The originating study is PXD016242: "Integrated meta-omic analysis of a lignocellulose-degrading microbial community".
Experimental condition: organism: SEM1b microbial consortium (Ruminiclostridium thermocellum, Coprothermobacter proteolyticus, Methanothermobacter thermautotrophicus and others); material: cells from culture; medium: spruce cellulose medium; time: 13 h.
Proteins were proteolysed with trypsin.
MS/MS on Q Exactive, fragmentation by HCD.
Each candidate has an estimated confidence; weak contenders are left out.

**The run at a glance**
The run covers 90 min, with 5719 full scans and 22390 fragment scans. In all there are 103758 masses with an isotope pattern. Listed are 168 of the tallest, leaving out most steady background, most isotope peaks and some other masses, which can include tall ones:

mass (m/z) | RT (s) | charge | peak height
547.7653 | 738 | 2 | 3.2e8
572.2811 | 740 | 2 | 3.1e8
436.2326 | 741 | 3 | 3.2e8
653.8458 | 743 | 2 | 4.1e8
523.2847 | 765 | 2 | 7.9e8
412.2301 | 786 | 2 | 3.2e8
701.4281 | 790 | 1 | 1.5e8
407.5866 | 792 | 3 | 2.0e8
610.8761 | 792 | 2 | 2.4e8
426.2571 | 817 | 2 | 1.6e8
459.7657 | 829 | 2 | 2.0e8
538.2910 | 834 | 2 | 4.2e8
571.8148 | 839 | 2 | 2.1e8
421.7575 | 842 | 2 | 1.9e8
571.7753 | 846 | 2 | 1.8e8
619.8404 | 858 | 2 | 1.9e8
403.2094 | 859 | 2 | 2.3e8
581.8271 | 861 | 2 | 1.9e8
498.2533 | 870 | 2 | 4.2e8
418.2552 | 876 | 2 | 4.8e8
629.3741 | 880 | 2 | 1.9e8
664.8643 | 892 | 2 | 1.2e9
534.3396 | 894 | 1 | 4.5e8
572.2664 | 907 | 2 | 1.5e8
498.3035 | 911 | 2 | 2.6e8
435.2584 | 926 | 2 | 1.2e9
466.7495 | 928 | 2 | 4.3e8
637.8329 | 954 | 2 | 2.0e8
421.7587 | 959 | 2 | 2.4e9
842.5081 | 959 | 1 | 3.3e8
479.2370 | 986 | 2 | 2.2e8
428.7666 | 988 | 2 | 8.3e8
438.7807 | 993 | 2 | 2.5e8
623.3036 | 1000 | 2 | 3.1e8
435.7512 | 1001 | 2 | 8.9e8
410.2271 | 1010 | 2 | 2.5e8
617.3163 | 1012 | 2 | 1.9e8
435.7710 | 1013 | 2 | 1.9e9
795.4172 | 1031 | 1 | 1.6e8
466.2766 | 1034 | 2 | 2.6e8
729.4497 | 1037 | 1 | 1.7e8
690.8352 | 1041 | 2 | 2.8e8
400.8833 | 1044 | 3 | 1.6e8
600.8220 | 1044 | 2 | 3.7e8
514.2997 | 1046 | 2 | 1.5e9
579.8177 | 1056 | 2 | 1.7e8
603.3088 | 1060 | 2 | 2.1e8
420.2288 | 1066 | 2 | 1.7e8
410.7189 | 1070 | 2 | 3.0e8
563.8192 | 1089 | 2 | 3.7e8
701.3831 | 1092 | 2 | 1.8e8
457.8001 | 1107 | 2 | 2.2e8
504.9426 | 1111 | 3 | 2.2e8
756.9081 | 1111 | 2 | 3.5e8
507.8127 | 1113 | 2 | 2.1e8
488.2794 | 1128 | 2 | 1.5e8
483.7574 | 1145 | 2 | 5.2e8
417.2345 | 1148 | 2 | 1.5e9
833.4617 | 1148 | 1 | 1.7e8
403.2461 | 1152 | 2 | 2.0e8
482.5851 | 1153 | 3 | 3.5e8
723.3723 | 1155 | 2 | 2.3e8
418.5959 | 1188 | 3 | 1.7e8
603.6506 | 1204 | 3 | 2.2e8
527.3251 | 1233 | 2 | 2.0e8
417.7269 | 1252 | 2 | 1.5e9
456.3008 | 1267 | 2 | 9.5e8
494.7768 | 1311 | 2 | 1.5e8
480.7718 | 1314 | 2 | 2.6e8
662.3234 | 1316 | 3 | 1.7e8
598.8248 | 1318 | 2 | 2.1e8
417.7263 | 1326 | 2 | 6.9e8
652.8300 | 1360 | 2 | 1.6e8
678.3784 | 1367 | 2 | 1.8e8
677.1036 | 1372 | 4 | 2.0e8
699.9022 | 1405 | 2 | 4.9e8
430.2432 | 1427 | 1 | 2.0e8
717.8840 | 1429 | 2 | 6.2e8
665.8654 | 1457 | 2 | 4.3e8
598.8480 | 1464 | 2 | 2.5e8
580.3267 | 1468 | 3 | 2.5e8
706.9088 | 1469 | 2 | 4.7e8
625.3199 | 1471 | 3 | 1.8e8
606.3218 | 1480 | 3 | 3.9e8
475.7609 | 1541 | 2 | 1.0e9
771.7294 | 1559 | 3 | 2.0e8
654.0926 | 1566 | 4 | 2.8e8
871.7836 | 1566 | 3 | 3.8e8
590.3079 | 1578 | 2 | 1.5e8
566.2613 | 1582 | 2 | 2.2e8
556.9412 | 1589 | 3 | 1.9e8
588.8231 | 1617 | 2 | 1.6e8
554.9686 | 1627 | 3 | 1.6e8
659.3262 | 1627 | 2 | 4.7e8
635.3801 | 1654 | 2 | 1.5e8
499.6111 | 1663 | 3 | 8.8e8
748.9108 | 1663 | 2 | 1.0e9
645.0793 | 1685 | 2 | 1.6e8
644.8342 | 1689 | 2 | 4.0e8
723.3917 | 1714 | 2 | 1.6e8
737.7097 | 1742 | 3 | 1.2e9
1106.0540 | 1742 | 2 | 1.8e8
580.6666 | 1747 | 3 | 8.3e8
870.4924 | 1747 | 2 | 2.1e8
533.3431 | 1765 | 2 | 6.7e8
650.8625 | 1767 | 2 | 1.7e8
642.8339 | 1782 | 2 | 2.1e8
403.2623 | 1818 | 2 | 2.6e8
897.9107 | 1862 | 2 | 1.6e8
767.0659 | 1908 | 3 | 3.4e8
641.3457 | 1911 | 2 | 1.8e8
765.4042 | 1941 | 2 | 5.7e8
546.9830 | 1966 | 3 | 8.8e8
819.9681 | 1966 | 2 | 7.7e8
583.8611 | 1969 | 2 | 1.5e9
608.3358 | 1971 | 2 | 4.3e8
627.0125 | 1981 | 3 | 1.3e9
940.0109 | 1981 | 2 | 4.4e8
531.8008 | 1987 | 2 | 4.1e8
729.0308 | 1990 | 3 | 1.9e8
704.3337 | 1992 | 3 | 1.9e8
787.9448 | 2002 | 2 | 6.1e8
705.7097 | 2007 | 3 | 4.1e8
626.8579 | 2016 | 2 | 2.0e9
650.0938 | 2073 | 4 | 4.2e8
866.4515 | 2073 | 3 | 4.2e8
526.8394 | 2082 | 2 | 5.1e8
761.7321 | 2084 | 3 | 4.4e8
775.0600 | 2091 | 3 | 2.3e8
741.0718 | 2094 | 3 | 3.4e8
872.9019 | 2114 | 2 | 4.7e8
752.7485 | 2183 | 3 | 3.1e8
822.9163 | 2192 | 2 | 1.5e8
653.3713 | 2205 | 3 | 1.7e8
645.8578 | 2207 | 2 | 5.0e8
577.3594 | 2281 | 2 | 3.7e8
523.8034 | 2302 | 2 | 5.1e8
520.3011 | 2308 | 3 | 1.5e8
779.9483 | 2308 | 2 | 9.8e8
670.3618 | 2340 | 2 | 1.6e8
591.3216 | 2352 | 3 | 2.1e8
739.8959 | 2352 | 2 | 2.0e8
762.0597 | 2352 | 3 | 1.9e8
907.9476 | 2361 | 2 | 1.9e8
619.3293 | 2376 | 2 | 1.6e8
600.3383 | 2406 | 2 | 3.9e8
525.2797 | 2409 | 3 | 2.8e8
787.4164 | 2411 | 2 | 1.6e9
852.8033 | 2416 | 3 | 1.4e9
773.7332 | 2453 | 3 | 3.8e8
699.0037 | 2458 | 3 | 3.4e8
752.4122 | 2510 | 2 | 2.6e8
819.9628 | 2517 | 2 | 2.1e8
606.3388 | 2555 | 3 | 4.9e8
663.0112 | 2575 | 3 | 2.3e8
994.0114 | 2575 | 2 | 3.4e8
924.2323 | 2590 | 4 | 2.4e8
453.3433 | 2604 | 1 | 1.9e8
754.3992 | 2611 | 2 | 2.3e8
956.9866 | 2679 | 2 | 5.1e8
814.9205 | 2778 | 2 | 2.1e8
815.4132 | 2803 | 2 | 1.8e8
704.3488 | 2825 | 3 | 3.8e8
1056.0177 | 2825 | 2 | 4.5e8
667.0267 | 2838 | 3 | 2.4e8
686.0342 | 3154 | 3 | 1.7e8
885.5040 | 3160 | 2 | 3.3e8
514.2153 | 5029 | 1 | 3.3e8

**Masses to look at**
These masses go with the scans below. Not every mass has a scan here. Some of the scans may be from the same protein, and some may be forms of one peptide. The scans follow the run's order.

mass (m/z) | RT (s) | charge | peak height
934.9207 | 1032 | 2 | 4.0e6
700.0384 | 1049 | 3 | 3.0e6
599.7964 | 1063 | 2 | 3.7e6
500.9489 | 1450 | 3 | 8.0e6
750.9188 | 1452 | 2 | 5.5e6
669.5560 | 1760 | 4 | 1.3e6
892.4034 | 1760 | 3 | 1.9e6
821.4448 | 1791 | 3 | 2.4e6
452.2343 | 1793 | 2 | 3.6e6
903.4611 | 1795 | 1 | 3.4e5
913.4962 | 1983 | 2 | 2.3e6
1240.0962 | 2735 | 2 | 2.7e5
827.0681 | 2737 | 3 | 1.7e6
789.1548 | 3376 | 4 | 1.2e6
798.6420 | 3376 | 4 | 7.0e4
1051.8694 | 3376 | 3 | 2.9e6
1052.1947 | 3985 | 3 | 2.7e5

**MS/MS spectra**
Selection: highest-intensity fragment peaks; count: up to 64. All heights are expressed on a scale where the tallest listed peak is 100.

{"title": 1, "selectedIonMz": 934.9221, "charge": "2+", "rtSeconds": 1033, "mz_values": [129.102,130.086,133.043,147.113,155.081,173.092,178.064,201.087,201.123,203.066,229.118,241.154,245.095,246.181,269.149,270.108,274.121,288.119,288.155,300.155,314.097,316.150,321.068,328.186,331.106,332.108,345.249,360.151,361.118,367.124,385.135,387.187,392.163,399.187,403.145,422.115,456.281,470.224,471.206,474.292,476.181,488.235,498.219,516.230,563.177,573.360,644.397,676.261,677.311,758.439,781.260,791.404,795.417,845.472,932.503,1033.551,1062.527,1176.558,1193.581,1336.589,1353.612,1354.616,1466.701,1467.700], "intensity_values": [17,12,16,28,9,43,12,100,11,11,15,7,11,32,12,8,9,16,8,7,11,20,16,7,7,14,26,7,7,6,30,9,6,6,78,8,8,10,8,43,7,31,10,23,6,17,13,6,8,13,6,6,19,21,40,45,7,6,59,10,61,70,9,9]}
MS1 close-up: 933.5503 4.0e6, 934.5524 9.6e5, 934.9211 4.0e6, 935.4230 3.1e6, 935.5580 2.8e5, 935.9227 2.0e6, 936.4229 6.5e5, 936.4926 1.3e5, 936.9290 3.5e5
Best match: AESDIC[+57.0215]C[+57.0215]TSSNAVEVVK
Estimated confidence: very high
Annotated peaks: {"147.113": "y1", "246.181": "y2", "345.249": "y3", "474.292": "y4", "573.360": "y5", "644.397": "y6", "758.439": "y7", "845.472": "y8", "932.503": "y9", "1033.551": "y10", "1193.581": "y11", "1353.612": "y12", "677.311": "y12^2", "1466.701": "y13", "201.087": "b2", "288.119": "b3", "403.145": "b4", "516.230": "b5", "676.261": "b6", "129.102": "y1-H2O", "130.086": "y1-NH3", "456.281": "y4-H2O", "1176.558": "y11-NH3", "1336.589": "y12-NH3", "270.108": "b3-H2O", "385.135": "b4-H2O", "498.219": "b5-H2O", "173.092": "a2", "488.235": "a5", "201.123": "int. DI-CO", "203.066": "int. SD", "229.118": "int. DI", "274.121": "int. IC[+57.0215]", "300.155": "int. AVE", "314.097": "int. ESD-H2O", "316.150": "int. SDI", "321.068": "int. C[+57.0215]C[+57.0215]", "328.186": "int. VEV", "332.108": "int. ESD", "360.151": "int. SSNA", "422.115": "int. C[+57.0215]C[+57.0215]T", "476.181": "int. SDIC[+57.0215]", "133.043": "Imm-C(cam)", "1354.616": "y12 13C", "1467.700": "y13 13C"}

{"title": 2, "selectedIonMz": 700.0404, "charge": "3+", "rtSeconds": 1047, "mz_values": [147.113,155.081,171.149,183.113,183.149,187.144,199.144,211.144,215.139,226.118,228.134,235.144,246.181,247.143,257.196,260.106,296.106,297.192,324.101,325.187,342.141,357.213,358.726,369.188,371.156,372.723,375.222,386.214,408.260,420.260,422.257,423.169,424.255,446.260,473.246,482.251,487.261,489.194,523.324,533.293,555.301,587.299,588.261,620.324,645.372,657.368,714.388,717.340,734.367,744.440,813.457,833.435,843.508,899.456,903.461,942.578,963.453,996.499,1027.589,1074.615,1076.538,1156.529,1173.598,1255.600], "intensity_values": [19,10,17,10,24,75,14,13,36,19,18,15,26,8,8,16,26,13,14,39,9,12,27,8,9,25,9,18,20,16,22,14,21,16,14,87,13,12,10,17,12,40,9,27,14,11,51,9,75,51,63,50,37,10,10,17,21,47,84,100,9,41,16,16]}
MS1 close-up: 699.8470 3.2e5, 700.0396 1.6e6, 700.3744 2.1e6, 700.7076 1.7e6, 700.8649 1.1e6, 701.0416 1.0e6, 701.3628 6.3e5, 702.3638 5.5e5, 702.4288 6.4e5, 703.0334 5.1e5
Best match: KKYPGAVVVC[+57.0215]YVNSSAEVK
Estimated confidence: very high
Annotated peaks: {"147.113": "y1", "246.181": "y2", "375.222": "y3", "446.260": "y4", "533.293": "y5", "620.324": "y6", "734.367": "y7", "833.435": "y8", "996.499": "y9", "1156.529": "y10", "1255.600": "y11", "257.196": "b2", "420.260": "b3", "645.372": "b6", "744.440": "b7", "372.723": "b7^2", "843.508": "b8", "422.257": "b8^2", "942.578": "b9", "357.213": "y3-H2O", "717.340": "y7-NH3", "226.118": "int. PGA", "228.134": "int. GAV", "325.187": "int. PGAV", "423.169": "int. VC[+57.0215]Y", "424.255": "int. PGAVV", "523.324": "int. PGAVVV"}

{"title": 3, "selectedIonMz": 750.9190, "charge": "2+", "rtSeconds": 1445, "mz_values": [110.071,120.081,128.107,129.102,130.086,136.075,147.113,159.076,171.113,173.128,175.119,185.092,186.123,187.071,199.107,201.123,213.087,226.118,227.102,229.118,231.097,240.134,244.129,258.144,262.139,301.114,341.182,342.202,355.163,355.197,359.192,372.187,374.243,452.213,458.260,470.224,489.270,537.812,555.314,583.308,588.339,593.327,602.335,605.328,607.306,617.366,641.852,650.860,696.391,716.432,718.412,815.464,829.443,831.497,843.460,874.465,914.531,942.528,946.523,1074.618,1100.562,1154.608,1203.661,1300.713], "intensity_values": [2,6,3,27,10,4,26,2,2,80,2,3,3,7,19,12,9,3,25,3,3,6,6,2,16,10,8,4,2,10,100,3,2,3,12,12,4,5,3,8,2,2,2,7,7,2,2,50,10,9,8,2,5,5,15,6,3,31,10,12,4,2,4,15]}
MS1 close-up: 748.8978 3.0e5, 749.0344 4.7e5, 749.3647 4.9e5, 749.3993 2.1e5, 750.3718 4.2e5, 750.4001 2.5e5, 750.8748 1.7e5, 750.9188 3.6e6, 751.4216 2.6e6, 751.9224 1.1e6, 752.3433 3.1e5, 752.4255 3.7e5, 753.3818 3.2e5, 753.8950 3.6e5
Best match: SIPEKDILFVPDK
Estimated confidence: very high
Annotated peaks: {"147.113": "y1", "262.139": "y2", "359.192": "y3", "458.260": "y4", "605.328": "y5", "718.412": "y6", "831.497": "y7", "946.523": "y8", "1074.618": "y9", "537.812": "y9^2", "1203.661": "y10", "602.335": "y10^2", "1300.713": "y11", "650.860": "y11^2", "201.123": "b2", "555.314": "b5", "129.102": "y1-H2O", "130.086": "y1-NH3", "244.129": "y2-H2O", "341.182": "y3-H2O", "593.327": "y10-H2O^2", "641.852": "y11-H2O^2", "173.128": "a2", "185.092": "int. PD-CO", "199.107": "int. PE-CO", "213.087": "int. PD", "227.102": "int. PE", "229.118": "int. DI", "240.134": "int. EK-H2O", "258.144": "int. EK", "342.202": "int. DIL", "355.197": "int. PEK", "374.243": "int. ILF", "470.224": "int. PEKD", "489.270": "int. DILF", "583.308": "int. PEKDI", "696.391": "int. PEKDIL", "120.081": "Imm-F"}

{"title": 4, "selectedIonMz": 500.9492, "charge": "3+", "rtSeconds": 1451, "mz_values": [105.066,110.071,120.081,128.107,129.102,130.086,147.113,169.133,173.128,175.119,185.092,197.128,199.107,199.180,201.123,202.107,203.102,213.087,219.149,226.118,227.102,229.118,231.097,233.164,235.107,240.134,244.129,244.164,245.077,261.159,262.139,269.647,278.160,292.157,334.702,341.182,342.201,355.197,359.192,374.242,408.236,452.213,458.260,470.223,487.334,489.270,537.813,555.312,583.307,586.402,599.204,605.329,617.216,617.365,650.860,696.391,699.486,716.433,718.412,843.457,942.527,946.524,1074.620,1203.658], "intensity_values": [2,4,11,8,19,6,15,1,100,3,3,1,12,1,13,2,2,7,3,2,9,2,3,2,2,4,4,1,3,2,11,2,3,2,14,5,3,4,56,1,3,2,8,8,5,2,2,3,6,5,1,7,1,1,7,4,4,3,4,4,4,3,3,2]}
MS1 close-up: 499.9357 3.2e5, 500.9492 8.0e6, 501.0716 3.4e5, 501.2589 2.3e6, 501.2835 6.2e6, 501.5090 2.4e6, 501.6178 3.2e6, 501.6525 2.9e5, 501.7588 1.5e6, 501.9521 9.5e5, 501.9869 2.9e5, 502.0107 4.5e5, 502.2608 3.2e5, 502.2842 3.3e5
The same neutral mass as scan 3, at another charge and at about the same time. Shared peaks include that scan's y4, y5, y6, y8, y9, y9^2, y10 and y11^2.
Best match: SIPEKDILFVPDK
Estimated confidence: very high
Annotated peaks: {"147.113": "y1", "262.139": "y2", "359.192": "y3", "458.260": "y4", "605.329": "y5", "718.412": "y6", "946.524": "y8", "1074.620": "y9", "537.813": "y9^2", "1203.658": "y10", "650.860": "y11^2", "201.123": "b2", "555.312": "b5", "278.160": "b5^2", "129.102": "y1-H2O", "130.086": "y1-NH3", "244.129": "y2-H2O", "341.182": "y3-H2O", "269.647": "b5-NH3^2", "173.128": "a2", "169.133": "int. VP-CO", "185.092": "int. PD-CO", "197.128": "int. VP", "199.107": "int. PE-CO", "213.087": "int. PD", "227.102": "int. PE", "229.118": "int. DI", "233.164": "int. LF-CO", "261.159": "int. LF", "342.201": "int. DIL", "355.197": "int. PEK", "374.242": "int. ILF", "470.223": "int. PEKD", "489.270": "int. DILF", "583.307": "int. PEKDI", "696.391": "int. PEKDIL", "120.081": "Imm-F"}

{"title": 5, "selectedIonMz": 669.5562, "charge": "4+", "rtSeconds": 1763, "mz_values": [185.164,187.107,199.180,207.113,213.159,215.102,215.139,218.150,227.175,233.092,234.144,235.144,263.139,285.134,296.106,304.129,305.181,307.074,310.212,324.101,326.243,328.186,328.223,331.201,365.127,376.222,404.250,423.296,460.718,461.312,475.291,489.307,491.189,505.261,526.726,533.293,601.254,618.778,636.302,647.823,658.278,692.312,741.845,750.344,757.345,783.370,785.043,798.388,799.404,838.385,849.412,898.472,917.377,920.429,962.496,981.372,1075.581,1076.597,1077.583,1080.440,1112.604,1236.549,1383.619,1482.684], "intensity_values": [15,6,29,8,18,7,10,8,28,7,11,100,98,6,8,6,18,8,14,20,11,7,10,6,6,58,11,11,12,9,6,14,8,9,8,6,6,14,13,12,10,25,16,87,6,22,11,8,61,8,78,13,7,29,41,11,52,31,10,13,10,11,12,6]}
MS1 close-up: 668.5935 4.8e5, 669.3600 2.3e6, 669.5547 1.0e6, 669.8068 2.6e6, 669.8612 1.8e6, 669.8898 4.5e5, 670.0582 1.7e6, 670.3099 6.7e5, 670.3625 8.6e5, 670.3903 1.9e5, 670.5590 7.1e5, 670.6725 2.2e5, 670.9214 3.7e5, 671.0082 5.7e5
Best match: YC[+57.0215]ANNDKDVIVFC[+57.0215]GVHFMAESAK
Estimated confidence: very high
Annotated peaks: {"218.150": "y2", "305.181": "y3", "505.261": "y5", "636.302": "y6", "783.370": "y7", "920.429": "y8", "460.718": "y8^2", "1236.549": "y11", "618.778": "y11^2", "1383.619": "y12", "692.312": "y12^2", "1482.684": "y13", "741.845": "y13^2", "798.388": "y14^2", "324.101": "b2", "981.372": "b8", "491.189": "b8^2", "1080.440": "b9", "296.106": "a2", "328.186": "int. DVI", "365.127": "int. FC[+57.0215]G"}
Further peaks fit a co-eluting peptide: YVLLVGC[+57.0215]EGLSK/2 at m/z 669.36, with y2 234.144, b2 263.139, b3 376.222, y4 404.250, b4 489.307, y5 533.293, y7 750.344, y8 849.412, y9 962.496, y10 1075.581

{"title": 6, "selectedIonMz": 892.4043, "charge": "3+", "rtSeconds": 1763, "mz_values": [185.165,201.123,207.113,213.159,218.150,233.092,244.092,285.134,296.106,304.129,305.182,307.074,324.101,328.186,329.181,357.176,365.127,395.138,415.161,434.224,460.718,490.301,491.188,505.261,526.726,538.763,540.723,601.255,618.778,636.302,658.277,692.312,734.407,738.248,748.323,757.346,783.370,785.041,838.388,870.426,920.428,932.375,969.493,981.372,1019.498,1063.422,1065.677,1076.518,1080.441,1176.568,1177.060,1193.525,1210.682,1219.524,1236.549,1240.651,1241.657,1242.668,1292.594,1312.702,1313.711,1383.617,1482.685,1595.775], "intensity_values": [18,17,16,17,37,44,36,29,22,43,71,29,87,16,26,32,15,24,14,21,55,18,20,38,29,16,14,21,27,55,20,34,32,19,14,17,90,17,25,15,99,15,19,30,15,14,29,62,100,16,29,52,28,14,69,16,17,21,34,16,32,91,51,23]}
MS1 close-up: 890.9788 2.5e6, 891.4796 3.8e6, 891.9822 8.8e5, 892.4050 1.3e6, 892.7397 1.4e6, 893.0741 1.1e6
Same neutral mass as scan 5, in a different charge state and at about the same time. The peaks in common include that scan's y7, y8, y8^2, y11, y11^2, y12, y12^2 and y13.
Best match: YC[+57.0215]ANNDKDVIVFC[+57.0215]GVHFMAESAK
Estimated confidence: very high
Annotated peaks: {"218.150": "y2", "305.182": "y3", "434.224": "y4", "505.261": "y5", "636.302": "y6", "783.370": "y7", "920.428": "y8", "460.718": "y8^2", "1019.498": "y9", "1076.518": "y10", "538.763": "y10^2", "1236.549": "y11", "618.778": "y11^2", "1383.617": "y12", "692.312": "y12^2", "1482.685": "y13", "1595.775": "y14", "1176.568": "y21^2", "324.101": "b2", "395.138": "b3", "738.248": "b6", "981.372": "b8", "491.188": "b8^2", "1080.441": "b9", "540.723": "b9^2", "1193.525": "b10", "1292.594": "b11", "201.123": "y2-NH3", "1219.524": "y11-NH3", "1063.422": "b9-NH3", "296.106": "a2", "185.165": "int. VI-CO", "213.159": "int. VI", "285.134": "int. HF", "328.186": "int. DVI", "365.127": "int. FC[+57.0215]G", "1177.060": "y21^2 13C"}

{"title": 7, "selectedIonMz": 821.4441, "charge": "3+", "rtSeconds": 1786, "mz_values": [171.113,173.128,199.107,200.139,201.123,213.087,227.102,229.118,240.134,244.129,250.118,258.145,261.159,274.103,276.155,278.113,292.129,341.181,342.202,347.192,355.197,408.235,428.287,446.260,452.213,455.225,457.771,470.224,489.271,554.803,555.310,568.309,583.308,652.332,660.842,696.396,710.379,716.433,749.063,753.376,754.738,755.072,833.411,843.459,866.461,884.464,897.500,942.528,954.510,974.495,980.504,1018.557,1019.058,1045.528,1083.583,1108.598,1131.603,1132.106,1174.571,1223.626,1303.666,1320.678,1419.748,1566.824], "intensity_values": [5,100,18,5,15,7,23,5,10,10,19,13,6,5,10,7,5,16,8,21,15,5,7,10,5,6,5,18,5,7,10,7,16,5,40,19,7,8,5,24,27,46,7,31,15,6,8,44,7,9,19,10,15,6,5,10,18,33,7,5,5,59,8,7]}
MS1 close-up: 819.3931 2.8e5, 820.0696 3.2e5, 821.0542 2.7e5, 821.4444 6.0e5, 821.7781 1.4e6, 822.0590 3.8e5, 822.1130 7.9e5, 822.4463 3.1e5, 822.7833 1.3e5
Relative to scan 4, this peptide measures about 961.48 Da heavier. The peaks in common include scan 4's b2 and b5. Moved by the same mass: scan 4's y1 to 1108.598 (y10 here), y2 to 1223.626 (y11 here), y3 to 1320.678 (y12 here), y4 to 1419.748 (y13 here), y5 to 1566.824 (y14 here).
Best match: SIPEKDILFVPDKNLGSYVAEK
Estimated confidence: very high
Annotated peaks: {"276.155": "y2", "347.192": "y3", "446.260": "y4", "753.376": "y7", "866.461": "y8", "980.504": "y9", "1108.598": "y10", "554.803": "y10^2", "1223.626": "y11", "1320.678": "y12", "660.842": "y12^2", "1419.748": "y13", "710.379": "y13^2", "1566.824": "y14", "954.510": "y17^2", "1018.557": "y18^2", "1131.603": "y20^2", "754.738": "y20^3", "201.123": "b2", "555.310": "b5", "258.145": "y2-H2O", "652.332": "b6-H2O", "173.128": "a2", "171.113": "int. LG", "199.107": "int. PE-CO", "213.087": "int. PD", "227.102": "int. PE", "229.118": "int. DI", "244.129": "int. KD", "261.159": "int. LF", "341.181": "int. PDK", "342.202": "int. DIL", "355.197": "int. PEK", "455.225": "int. PDKN", "470.224": "int. PEKD", "489.271": "int. DILF", "568.309": "int. PDKNL", "583.308": "int. PEKDI", "696.396": "int. PEKDIL", "755.072": "y20^3 13C", "1019.058": "y18^2 13C", "1132.106": "y20^2 13C"}

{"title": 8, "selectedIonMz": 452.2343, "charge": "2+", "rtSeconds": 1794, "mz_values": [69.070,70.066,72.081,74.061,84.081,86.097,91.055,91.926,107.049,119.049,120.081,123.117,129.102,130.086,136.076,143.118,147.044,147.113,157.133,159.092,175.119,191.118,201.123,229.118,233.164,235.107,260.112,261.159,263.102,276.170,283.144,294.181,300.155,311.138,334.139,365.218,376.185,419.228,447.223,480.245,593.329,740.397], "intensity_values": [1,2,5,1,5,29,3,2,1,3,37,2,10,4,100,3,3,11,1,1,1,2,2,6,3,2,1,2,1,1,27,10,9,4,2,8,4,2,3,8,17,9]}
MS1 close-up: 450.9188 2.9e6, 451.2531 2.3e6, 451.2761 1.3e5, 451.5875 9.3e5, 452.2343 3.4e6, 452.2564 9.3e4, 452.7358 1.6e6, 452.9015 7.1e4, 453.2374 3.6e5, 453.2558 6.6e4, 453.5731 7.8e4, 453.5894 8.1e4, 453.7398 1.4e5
Best match: DLAFYFK
Estimated confidence: high
Annotated peaks: {"147.113": "y1", "294.181": "y2", "229.118": "b2", "300.155": "b3", "447.223": "b4", "129.102": "y1-H2O", "130.086": "y1-NH3", "276.170": "y2-H2O", "201.123": "a2", "419.228": "a4", "283.144": "int. FY-CO", "311.138": "int. FY", "84.081": "Imm-K-NH3", "86.097": "Imm-L/I", "120.081": "Imm-F", "136.076": "Imm-Y"}

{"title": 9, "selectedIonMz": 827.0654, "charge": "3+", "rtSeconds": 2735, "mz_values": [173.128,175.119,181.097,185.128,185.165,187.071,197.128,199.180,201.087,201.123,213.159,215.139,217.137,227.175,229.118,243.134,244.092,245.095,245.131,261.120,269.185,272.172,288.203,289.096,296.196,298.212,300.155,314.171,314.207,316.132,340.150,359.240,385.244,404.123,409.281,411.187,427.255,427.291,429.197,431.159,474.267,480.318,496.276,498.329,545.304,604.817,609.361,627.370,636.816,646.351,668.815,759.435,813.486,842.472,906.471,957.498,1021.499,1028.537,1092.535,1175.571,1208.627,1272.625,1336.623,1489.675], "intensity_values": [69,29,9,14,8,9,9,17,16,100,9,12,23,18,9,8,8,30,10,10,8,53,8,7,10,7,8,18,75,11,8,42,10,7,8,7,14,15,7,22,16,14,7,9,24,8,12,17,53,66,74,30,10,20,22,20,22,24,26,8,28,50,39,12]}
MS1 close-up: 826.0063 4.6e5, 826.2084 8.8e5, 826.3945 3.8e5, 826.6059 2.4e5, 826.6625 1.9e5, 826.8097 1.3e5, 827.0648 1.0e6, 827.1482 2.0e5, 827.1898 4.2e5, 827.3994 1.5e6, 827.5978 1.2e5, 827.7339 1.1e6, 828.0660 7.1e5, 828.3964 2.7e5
Best match: TVLLAEIDAGC[+57.0215]PM[+15.9949]ADM[+15.9949]ITADALR
Estimated confidence: very high
Annotated peaks: {"175.119": "y1", "288.203": "y2", "359.240": "y3", "474.267": "y4", "545.304": "y5", "646.351": "y6", "759.435": "y7", "906.471": "y8", "1021.499": "y9", "1092.535": "y10", "1336.623": "y12", "668.815": "y12^2", "201.123": "b2", "314.207": "b3", "427.291": "b4", "498.329": "b5", "627.370": "b6", "842.472": "y8-CH4SO", "957.498": "y9-CH4SO", "1028.537": "y10-CH4SO", "1175.571": "y11-CH4SO", "1272.625": "y12-CH4SO", "636.816": "y12-CH4SO^2", "1489.675": "y14-CH4SO", "296.196": "b3-H2O", "409.281": "b4-H2O", "480.318": "b5-H2O", "609.361": "b6-H2O", "173.128": "a2", "185.128": "int. LA", "185.165": "int. VL-CO", "187.071": "int. DA", "197.128": "int. IT-H2O", "199.180": "int. LL-CO", "201.087": "int. AE", "213.159": "int. VL", "215.139": "int. IT", "227.175": "int. LL", "229.118": "int. ID", "243.134": "int. EI", "244.092": "int. DAG", "245.095": "int. PM[+15.9949]", "289.096": "int. AGC[+57.0215]", "298.212": "int. LLA", "300.155": "int. IDA", "314.171": "int. LAE", "316.132": "int. PM[+15.9949]A", "404.123": "int. DAGC[+57.0215]", "427.255": "int. LLAE", "429.197": "int. AEID", "431.159": "int. PM[+15.9949]AD"}

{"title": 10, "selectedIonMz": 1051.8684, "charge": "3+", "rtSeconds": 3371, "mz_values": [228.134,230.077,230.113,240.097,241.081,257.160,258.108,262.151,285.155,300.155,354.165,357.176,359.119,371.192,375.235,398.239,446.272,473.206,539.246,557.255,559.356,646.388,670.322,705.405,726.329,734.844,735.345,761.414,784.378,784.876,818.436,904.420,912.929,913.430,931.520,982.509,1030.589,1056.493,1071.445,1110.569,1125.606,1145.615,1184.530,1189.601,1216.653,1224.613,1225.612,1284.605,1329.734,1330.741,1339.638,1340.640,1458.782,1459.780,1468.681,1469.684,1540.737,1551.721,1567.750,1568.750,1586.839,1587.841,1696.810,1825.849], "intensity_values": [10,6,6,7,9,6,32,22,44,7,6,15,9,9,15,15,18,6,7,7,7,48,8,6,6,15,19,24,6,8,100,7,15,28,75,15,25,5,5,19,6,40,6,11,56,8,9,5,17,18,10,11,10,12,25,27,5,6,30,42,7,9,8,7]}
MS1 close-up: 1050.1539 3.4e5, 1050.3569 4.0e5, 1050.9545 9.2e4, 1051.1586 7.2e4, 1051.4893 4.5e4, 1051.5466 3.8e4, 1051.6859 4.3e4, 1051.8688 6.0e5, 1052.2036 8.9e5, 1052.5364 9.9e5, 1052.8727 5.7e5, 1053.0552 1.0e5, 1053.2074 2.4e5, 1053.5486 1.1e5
Best match: NAVIVAHNYQNDEVQEIADVIGDSLALSR
Estimated confidence: very high
Annotated peaks: {"262.151": "y2", "375.235": "y3", "446.272": "y4", "559.356": "y5", "646.388": "y6", "761.414": "y7", "818.436": "y8", "931.520": "y9", "1030.589": "y10", "1145.615": "y11", "1216.653": "y12", "1329.734": "y13", "1458.782": "y14", "1586.839": "y15", "285.155": "b3", "398.239": "b4", "705.405": "b7", "982.509": "b9", "1110.569": "b10", "1224.613": "b11", "1339.638": "b12", "670.322": "b12^2", "1468.681": "b13", "734.844": "b13^2", "1567.750": "b14", "784.378": "b14^2", "912.929": "b16^2", "726.329": "b13-NH3^2", "904.420": "b16-NH3^2", "257.160": "a3", "228.134": "int. VQ", "230.077": "int. ND", "230.113": "int. QE-CO", "240.097": "int. QE-H2O", "258.108": "int. QE", "300.155": "int. IAD", "357.176": "int. EVQ", "359.119": "int. NDE", "371.192": "int. QEI", "735.345": "b13^2 13C", "784.876": "b14^2 13C", "913.430": "b16^2 13C", "1225.612": "b11 13C", "1330.741": "y13 13C", "1340.640": "b12 13C", "1459.780": "y14 13C", "1469.684": "b13 13C", "1568.750": "b14 13C", "1587.841": "y15 13C"}

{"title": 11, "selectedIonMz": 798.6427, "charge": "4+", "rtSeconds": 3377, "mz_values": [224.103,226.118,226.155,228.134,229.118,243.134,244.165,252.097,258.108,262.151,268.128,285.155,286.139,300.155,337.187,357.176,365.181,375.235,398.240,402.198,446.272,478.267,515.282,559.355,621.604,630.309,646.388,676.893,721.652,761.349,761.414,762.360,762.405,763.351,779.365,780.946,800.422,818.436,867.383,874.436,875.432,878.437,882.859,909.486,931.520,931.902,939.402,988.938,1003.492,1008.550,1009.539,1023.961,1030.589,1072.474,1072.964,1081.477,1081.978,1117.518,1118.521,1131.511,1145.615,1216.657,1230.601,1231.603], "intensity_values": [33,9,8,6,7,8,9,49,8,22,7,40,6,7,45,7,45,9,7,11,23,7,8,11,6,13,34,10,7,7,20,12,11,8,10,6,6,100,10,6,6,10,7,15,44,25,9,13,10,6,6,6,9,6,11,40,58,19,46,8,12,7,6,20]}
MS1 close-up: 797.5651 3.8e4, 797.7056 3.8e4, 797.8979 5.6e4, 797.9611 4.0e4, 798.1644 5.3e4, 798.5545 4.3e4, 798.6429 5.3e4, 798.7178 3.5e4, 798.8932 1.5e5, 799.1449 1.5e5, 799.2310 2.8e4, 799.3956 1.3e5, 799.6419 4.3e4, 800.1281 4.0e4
Against scan 10, the neutral mass is about 37.96 Da heavier. The peaks in common include that scan's y5, y6, y7, y8, y9, y10, y11 and y12. Moved by the same mass, divided by the ion's charge: that scan's b16^2 to 931.902.
Best match: NAVIVAHNYQNDEVQEIADVIGDSLALSR, carrying a potassium ion in place of a proton (+37.956 Da) at an undetermined site
Estimated confidence: high
Annotated peaks: {"262.151": "y2", "375.235": "y3", "446.272": "y4", "559.355": "y5", "646.388": "y6", "761.414": "y7", "818.436": "y8", "931.520": "y9", "1030.589": "y10", "1145.615": "y11", "1216.657": "y12", "285.155": "b3", "398.240": "b4", "867.383": "b15^2", "931.902": "b16^2", "1023.961": "b18^2", "1081.477": "b19^2", "800.422": "y8-H2O", "268.128": "b3-NH3", "1072.474": "b19-H2O^2", "1072.964": "b19-NH3^2", "228.134": "int. VQ", "229.118": "int. EV", "243.134": "int. EI", "258.108": "int. QE", "286.139": "int. ADV", "300.155": "int. IAD", "357.176": "int. EVQ", "1081.978": "b19^2 13C"}

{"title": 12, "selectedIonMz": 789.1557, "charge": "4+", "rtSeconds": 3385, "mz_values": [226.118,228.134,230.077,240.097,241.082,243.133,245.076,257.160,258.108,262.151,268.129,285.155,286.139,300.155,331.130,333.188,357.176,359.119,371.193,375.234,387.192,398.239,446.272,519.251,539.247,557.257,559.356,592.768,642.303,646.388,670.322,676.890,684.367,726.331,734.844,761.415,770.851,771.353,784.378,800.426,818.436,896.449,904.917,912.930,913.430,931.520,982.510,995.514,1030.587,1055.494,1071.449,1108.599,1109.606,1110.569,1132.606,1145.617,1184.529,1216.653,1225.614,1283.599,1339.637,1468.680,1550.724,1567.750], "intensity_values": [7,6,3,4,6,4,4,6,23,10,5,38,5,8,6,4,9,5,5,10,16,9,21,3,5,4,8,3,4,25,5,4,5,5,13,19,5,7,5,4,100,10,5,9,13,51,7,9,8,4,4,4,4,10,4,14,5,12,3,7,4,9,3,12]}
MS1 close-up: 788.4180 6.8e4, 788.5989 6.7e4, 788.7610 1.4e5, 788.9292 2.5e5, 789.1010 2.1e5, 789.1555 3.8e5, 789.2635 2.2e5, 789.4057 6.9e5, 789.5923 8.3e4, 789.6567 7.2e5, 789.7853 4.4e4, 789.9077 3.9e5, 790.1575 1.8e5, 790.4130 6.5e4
The same neutral mass as scan 10, at another charge and at about the same time. Shared peaks include that scan's y5, y6, y7, y8, y9, y10, y11 and y12.
Best match: NAVIVAHNYQNDEVQEIADVIGDSLALSR
Estimated confidence: high
Annotated peaks: {"262.151": "y2", "375.234": "y3", "446.272": "y4", "559.356": "y5", "646.388": "y6", "761.415": "y7", "818.436": "y8", "931.520": "y9", "1030.587": "y10", "1145.617": "y11", "1216.653": "y12", "285.155": "b3", "398.239": "b4", "982.510": "b9", "1110.569": "b10", "1339.637": "b12", "670.322": "b12^2", "1468.680": "b13", "734.844": "b13^2", "1567.750": "b14", "784.378": "b14^2", "912.930": "b16^2", "800.426": "y8-H2O", "268.129": "b3-NH3", "726.331": "b13-NH3^2", "1550.724": "b14-NH3", "257.160": "a3", "228.134": "int. VQ", "230.077": "int. ND", "240.097": "int. QE-H2O", "243.133": "int. EI", "245.076": "int. DE", "258.108": "int. QE", "286.139": "int. ADV", "300.155": "int. IAD", "357.176": "int. EVQ", "359.119": "int. NDE", "371.193": "int. QEI", "913.430": "b16^2 13C"}

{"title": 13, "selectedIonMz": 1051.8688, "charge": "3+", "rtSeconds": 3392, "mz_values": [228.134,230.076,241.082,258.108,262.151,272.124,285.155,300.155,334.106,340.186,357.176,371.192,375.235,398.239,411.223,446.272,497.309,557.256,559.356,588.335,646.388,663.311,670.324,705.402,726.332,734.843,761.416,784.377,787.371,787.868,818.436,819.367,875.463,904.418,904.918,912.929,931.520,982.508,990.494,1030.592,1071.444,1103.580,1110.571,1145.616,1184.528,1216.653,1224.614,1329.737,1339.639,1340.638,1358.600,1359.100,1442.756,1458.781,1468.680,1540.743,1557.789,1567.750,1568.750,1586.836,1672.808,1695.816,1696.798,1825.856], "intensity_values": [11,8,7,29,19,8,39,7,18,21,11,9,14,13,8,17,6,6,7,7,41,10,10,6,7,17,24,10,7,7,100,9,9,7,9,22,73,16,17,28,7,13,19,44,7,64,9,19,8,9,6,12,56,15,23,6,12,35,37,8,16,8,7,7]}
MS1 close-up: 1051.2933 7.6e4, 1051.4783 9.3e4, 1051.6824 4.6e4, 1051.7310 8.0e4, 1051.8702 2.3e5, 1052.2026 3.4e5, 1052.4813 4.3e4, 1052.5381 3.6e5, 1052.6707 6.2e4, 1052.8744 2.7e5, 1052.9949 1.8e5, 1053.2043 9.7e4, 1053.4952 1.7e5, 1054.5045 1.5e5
Same precursor as scan 10 and at about the same time. Recurring here: scan 10's y8, y9, y10, y11, y12, y13, y14 and y15.
Best match: NAVIVAHNYQNDEVQEIADVIGDSLALSR
Estimated confidence: very high
Annotated peaks: {"262.151": "y2", "375.235": "y3", "446.272": "y4", "559.356": "y5", "646.388": "y6", "761.416": "y7", "818.436": "y8", "931.520": "y9", "1030.592": "y10", "1145.616": "y11", "1216.653": "y12", "1329.737": "y13", "1458.781": "y14", "1586.836": "y15", "285.155": "b3", "398.239": "b4", "497.309": "b5", "705.402": "b7", "982.508": "b9", "1110.571": "b10", "1224.614": "b11", "1339.639": "b12", "670.324": "b12^2", "1468.680": "b13", "734.843": "b13^2", "1567.750": "b14", "784.377": "b14^2", "1695.816": "b15", "912.929": "b16^2", "726.332": "b13-NH3^2", "904.418": "b16-NH3^2", "228.134": "int. VQ", "230.076": "int. ND", "258.108": "int. QE", "300.155": "int. IAD", "357.176": "int. EVQ", "371.192": "int. QEI", "904.918": "b16-NH3^2 13C", "1340.638": "b12 13C", "1568.750": "b14 13C"}

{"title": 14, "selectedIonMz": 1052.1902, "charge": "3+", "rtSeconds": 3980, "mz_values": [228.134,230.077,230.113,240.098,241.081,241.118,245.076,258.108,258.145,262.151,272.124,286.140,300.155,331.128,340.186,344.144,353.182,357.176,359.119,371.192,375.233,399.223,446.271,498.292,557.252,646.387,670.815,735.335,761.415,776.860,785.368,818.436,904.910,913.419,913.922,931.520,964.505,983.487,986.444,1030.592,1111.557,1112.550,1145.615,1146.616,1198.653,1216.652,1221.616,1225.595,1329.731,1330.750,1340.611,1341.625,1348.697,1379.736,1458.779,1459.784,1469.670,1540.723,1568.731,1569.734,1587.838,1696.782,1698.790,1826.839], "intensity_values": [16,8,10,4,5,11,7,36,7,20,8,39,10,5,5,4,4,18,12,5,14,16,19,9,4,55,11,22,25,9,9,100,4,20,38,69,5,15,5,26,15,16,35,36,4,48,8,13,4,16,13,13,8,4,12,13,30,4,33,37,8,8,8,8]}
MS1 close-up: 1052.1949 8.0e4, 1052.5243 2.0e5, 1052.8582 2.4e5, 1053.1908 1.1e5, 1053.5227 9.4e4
Compared with scan 12, the neutral mass is about 0.96 Da heavier. Shared peaks include scan 12's y4, y6, y7, y8, y9, y10, y11 and y12. Shifted by that mass, divided by the ion's charge: that scan's b9 to 983.487, b12 to 1340.611, b12^2 to 670.815, b13^2 to 735.335, b14 to 1568.731.
Best match: N[+0.9840]AVIVAHNYQNDEVQEIADVIGDSLALSR
Estimated confidence: high
Annotated peaks: {"262.151": "y2", "375.233": "y3", "446.271": "y4", "646.387": "y6", "761.415": "y7", "818.436": "y8", "931.520": "y9", "1030.592": "y10", "1145.615": "y11", "1216.652": "y12", "1329.731": "y13", "1458.779": "y14", "286.140": "b3", "399.223": "b4", "498.292": "b5", "983.487": "b9", "1111.557": "b10", "1225.595": "b11", "1340.611": "b12", "670.815": "b12^2", "1469.670": "b13", "735.335": "b13^2", "1568.731": "b14", "1696.782": "b15", "913.419": "b16^2", "904.910": "b16-NH3^2", "258.145": "a3", "228.134": "int. VQ", "230.077": "int. ND", "230.113": "int. QE-CO", "240.098": "int. QE-H2O", "245.076": "int. DE", "258.108": "int. QE", "300.155": "int. IAD", "344.144": "int. DEV", "353.182": "int. QEI-H2O", "357.176": "int. EVQ", "359.119": "int. NDE", "371.192": "int. QEI", "913.922": "b16^2 13C", "1146.616": "y11 13C", "1341.625": "b12 13C", "1459.784": "y14 13C", "1569.734": "b14 13C"}

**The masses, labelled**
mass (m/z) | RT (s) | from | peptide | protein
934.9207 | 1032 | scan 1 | AESDIC[+57.0215]C[+57.0215]TSSNAVEVVK | nadA
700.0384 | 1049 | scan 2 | KKYPGAVVVC[+57.0215]YVNSSAEVK | nadA
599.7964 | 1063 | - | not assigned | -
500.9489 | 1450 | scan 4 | SIPEKDILFVPDK | nadA
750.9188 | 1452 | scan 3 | SIPEKDILFVPDK | nadA
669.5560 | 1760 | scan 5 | YC[+57.0215]ANNDKDVIVFC[+57.0215]GVHFMAESAK | nadA
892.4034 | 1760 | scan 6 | YC[+57.0215]ANNDKDVIVFC[+57.0215]GVHFMAESAK | nadA
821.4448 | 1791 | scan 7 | SIPEKDILFVPDKNLGSYVAEK | nadA
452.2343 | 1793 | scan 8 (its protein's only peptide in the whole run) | DLAFYFK | Metal dependent phosphohydrolase (A3DBQ7) (rests on one peptide)
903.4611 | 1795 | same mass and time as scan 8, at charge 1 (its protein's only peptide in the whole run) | DLAFYFK | Metal dependent phosphohydrolase (A3DBQ7) (rests on one peptide)
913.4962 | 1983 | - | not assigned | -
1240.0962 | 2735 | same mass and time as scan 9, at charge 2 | TVLLAEIDAGC[+57.0215]PM[+15.9949]ADM[+15.9949]ITADALR | nadA
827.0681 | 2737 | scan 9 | TVLLAEIDAGC[+57.0215]PM[+15.9949]ADM[+15.9949]ITADALR | nadA
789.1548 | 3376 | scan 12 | NAVIVAHNYQNDEVQEIADVIGDSLALSR | nadA
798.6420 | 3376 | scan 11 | NAVIVAHNYQNDEVQEIADVIGDSLALSR and a potassium ion in place of a proton (+37.956 Da), position not fixed by the fragments | nadA
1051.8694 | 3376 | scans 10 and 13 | NAVIVAHNYQNDEVQEIADVIGDSLALSR | nadA
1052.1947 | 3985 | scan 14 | N[+0.9840]AVIVAHNYQNDEVQEIADVIGDSLALSR | nadA

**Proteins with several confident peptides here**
- Scans 1, 2, 3, 4, 5, 6, 7, 9, 10, 11, 12, 13 and 14: 7 peptides of Quinolinate synthase (nadA, A3DHX9, Acetivibrio thermocellus). These scans cover residues 19-70, 77-99 and 103-160 of its 304 residues.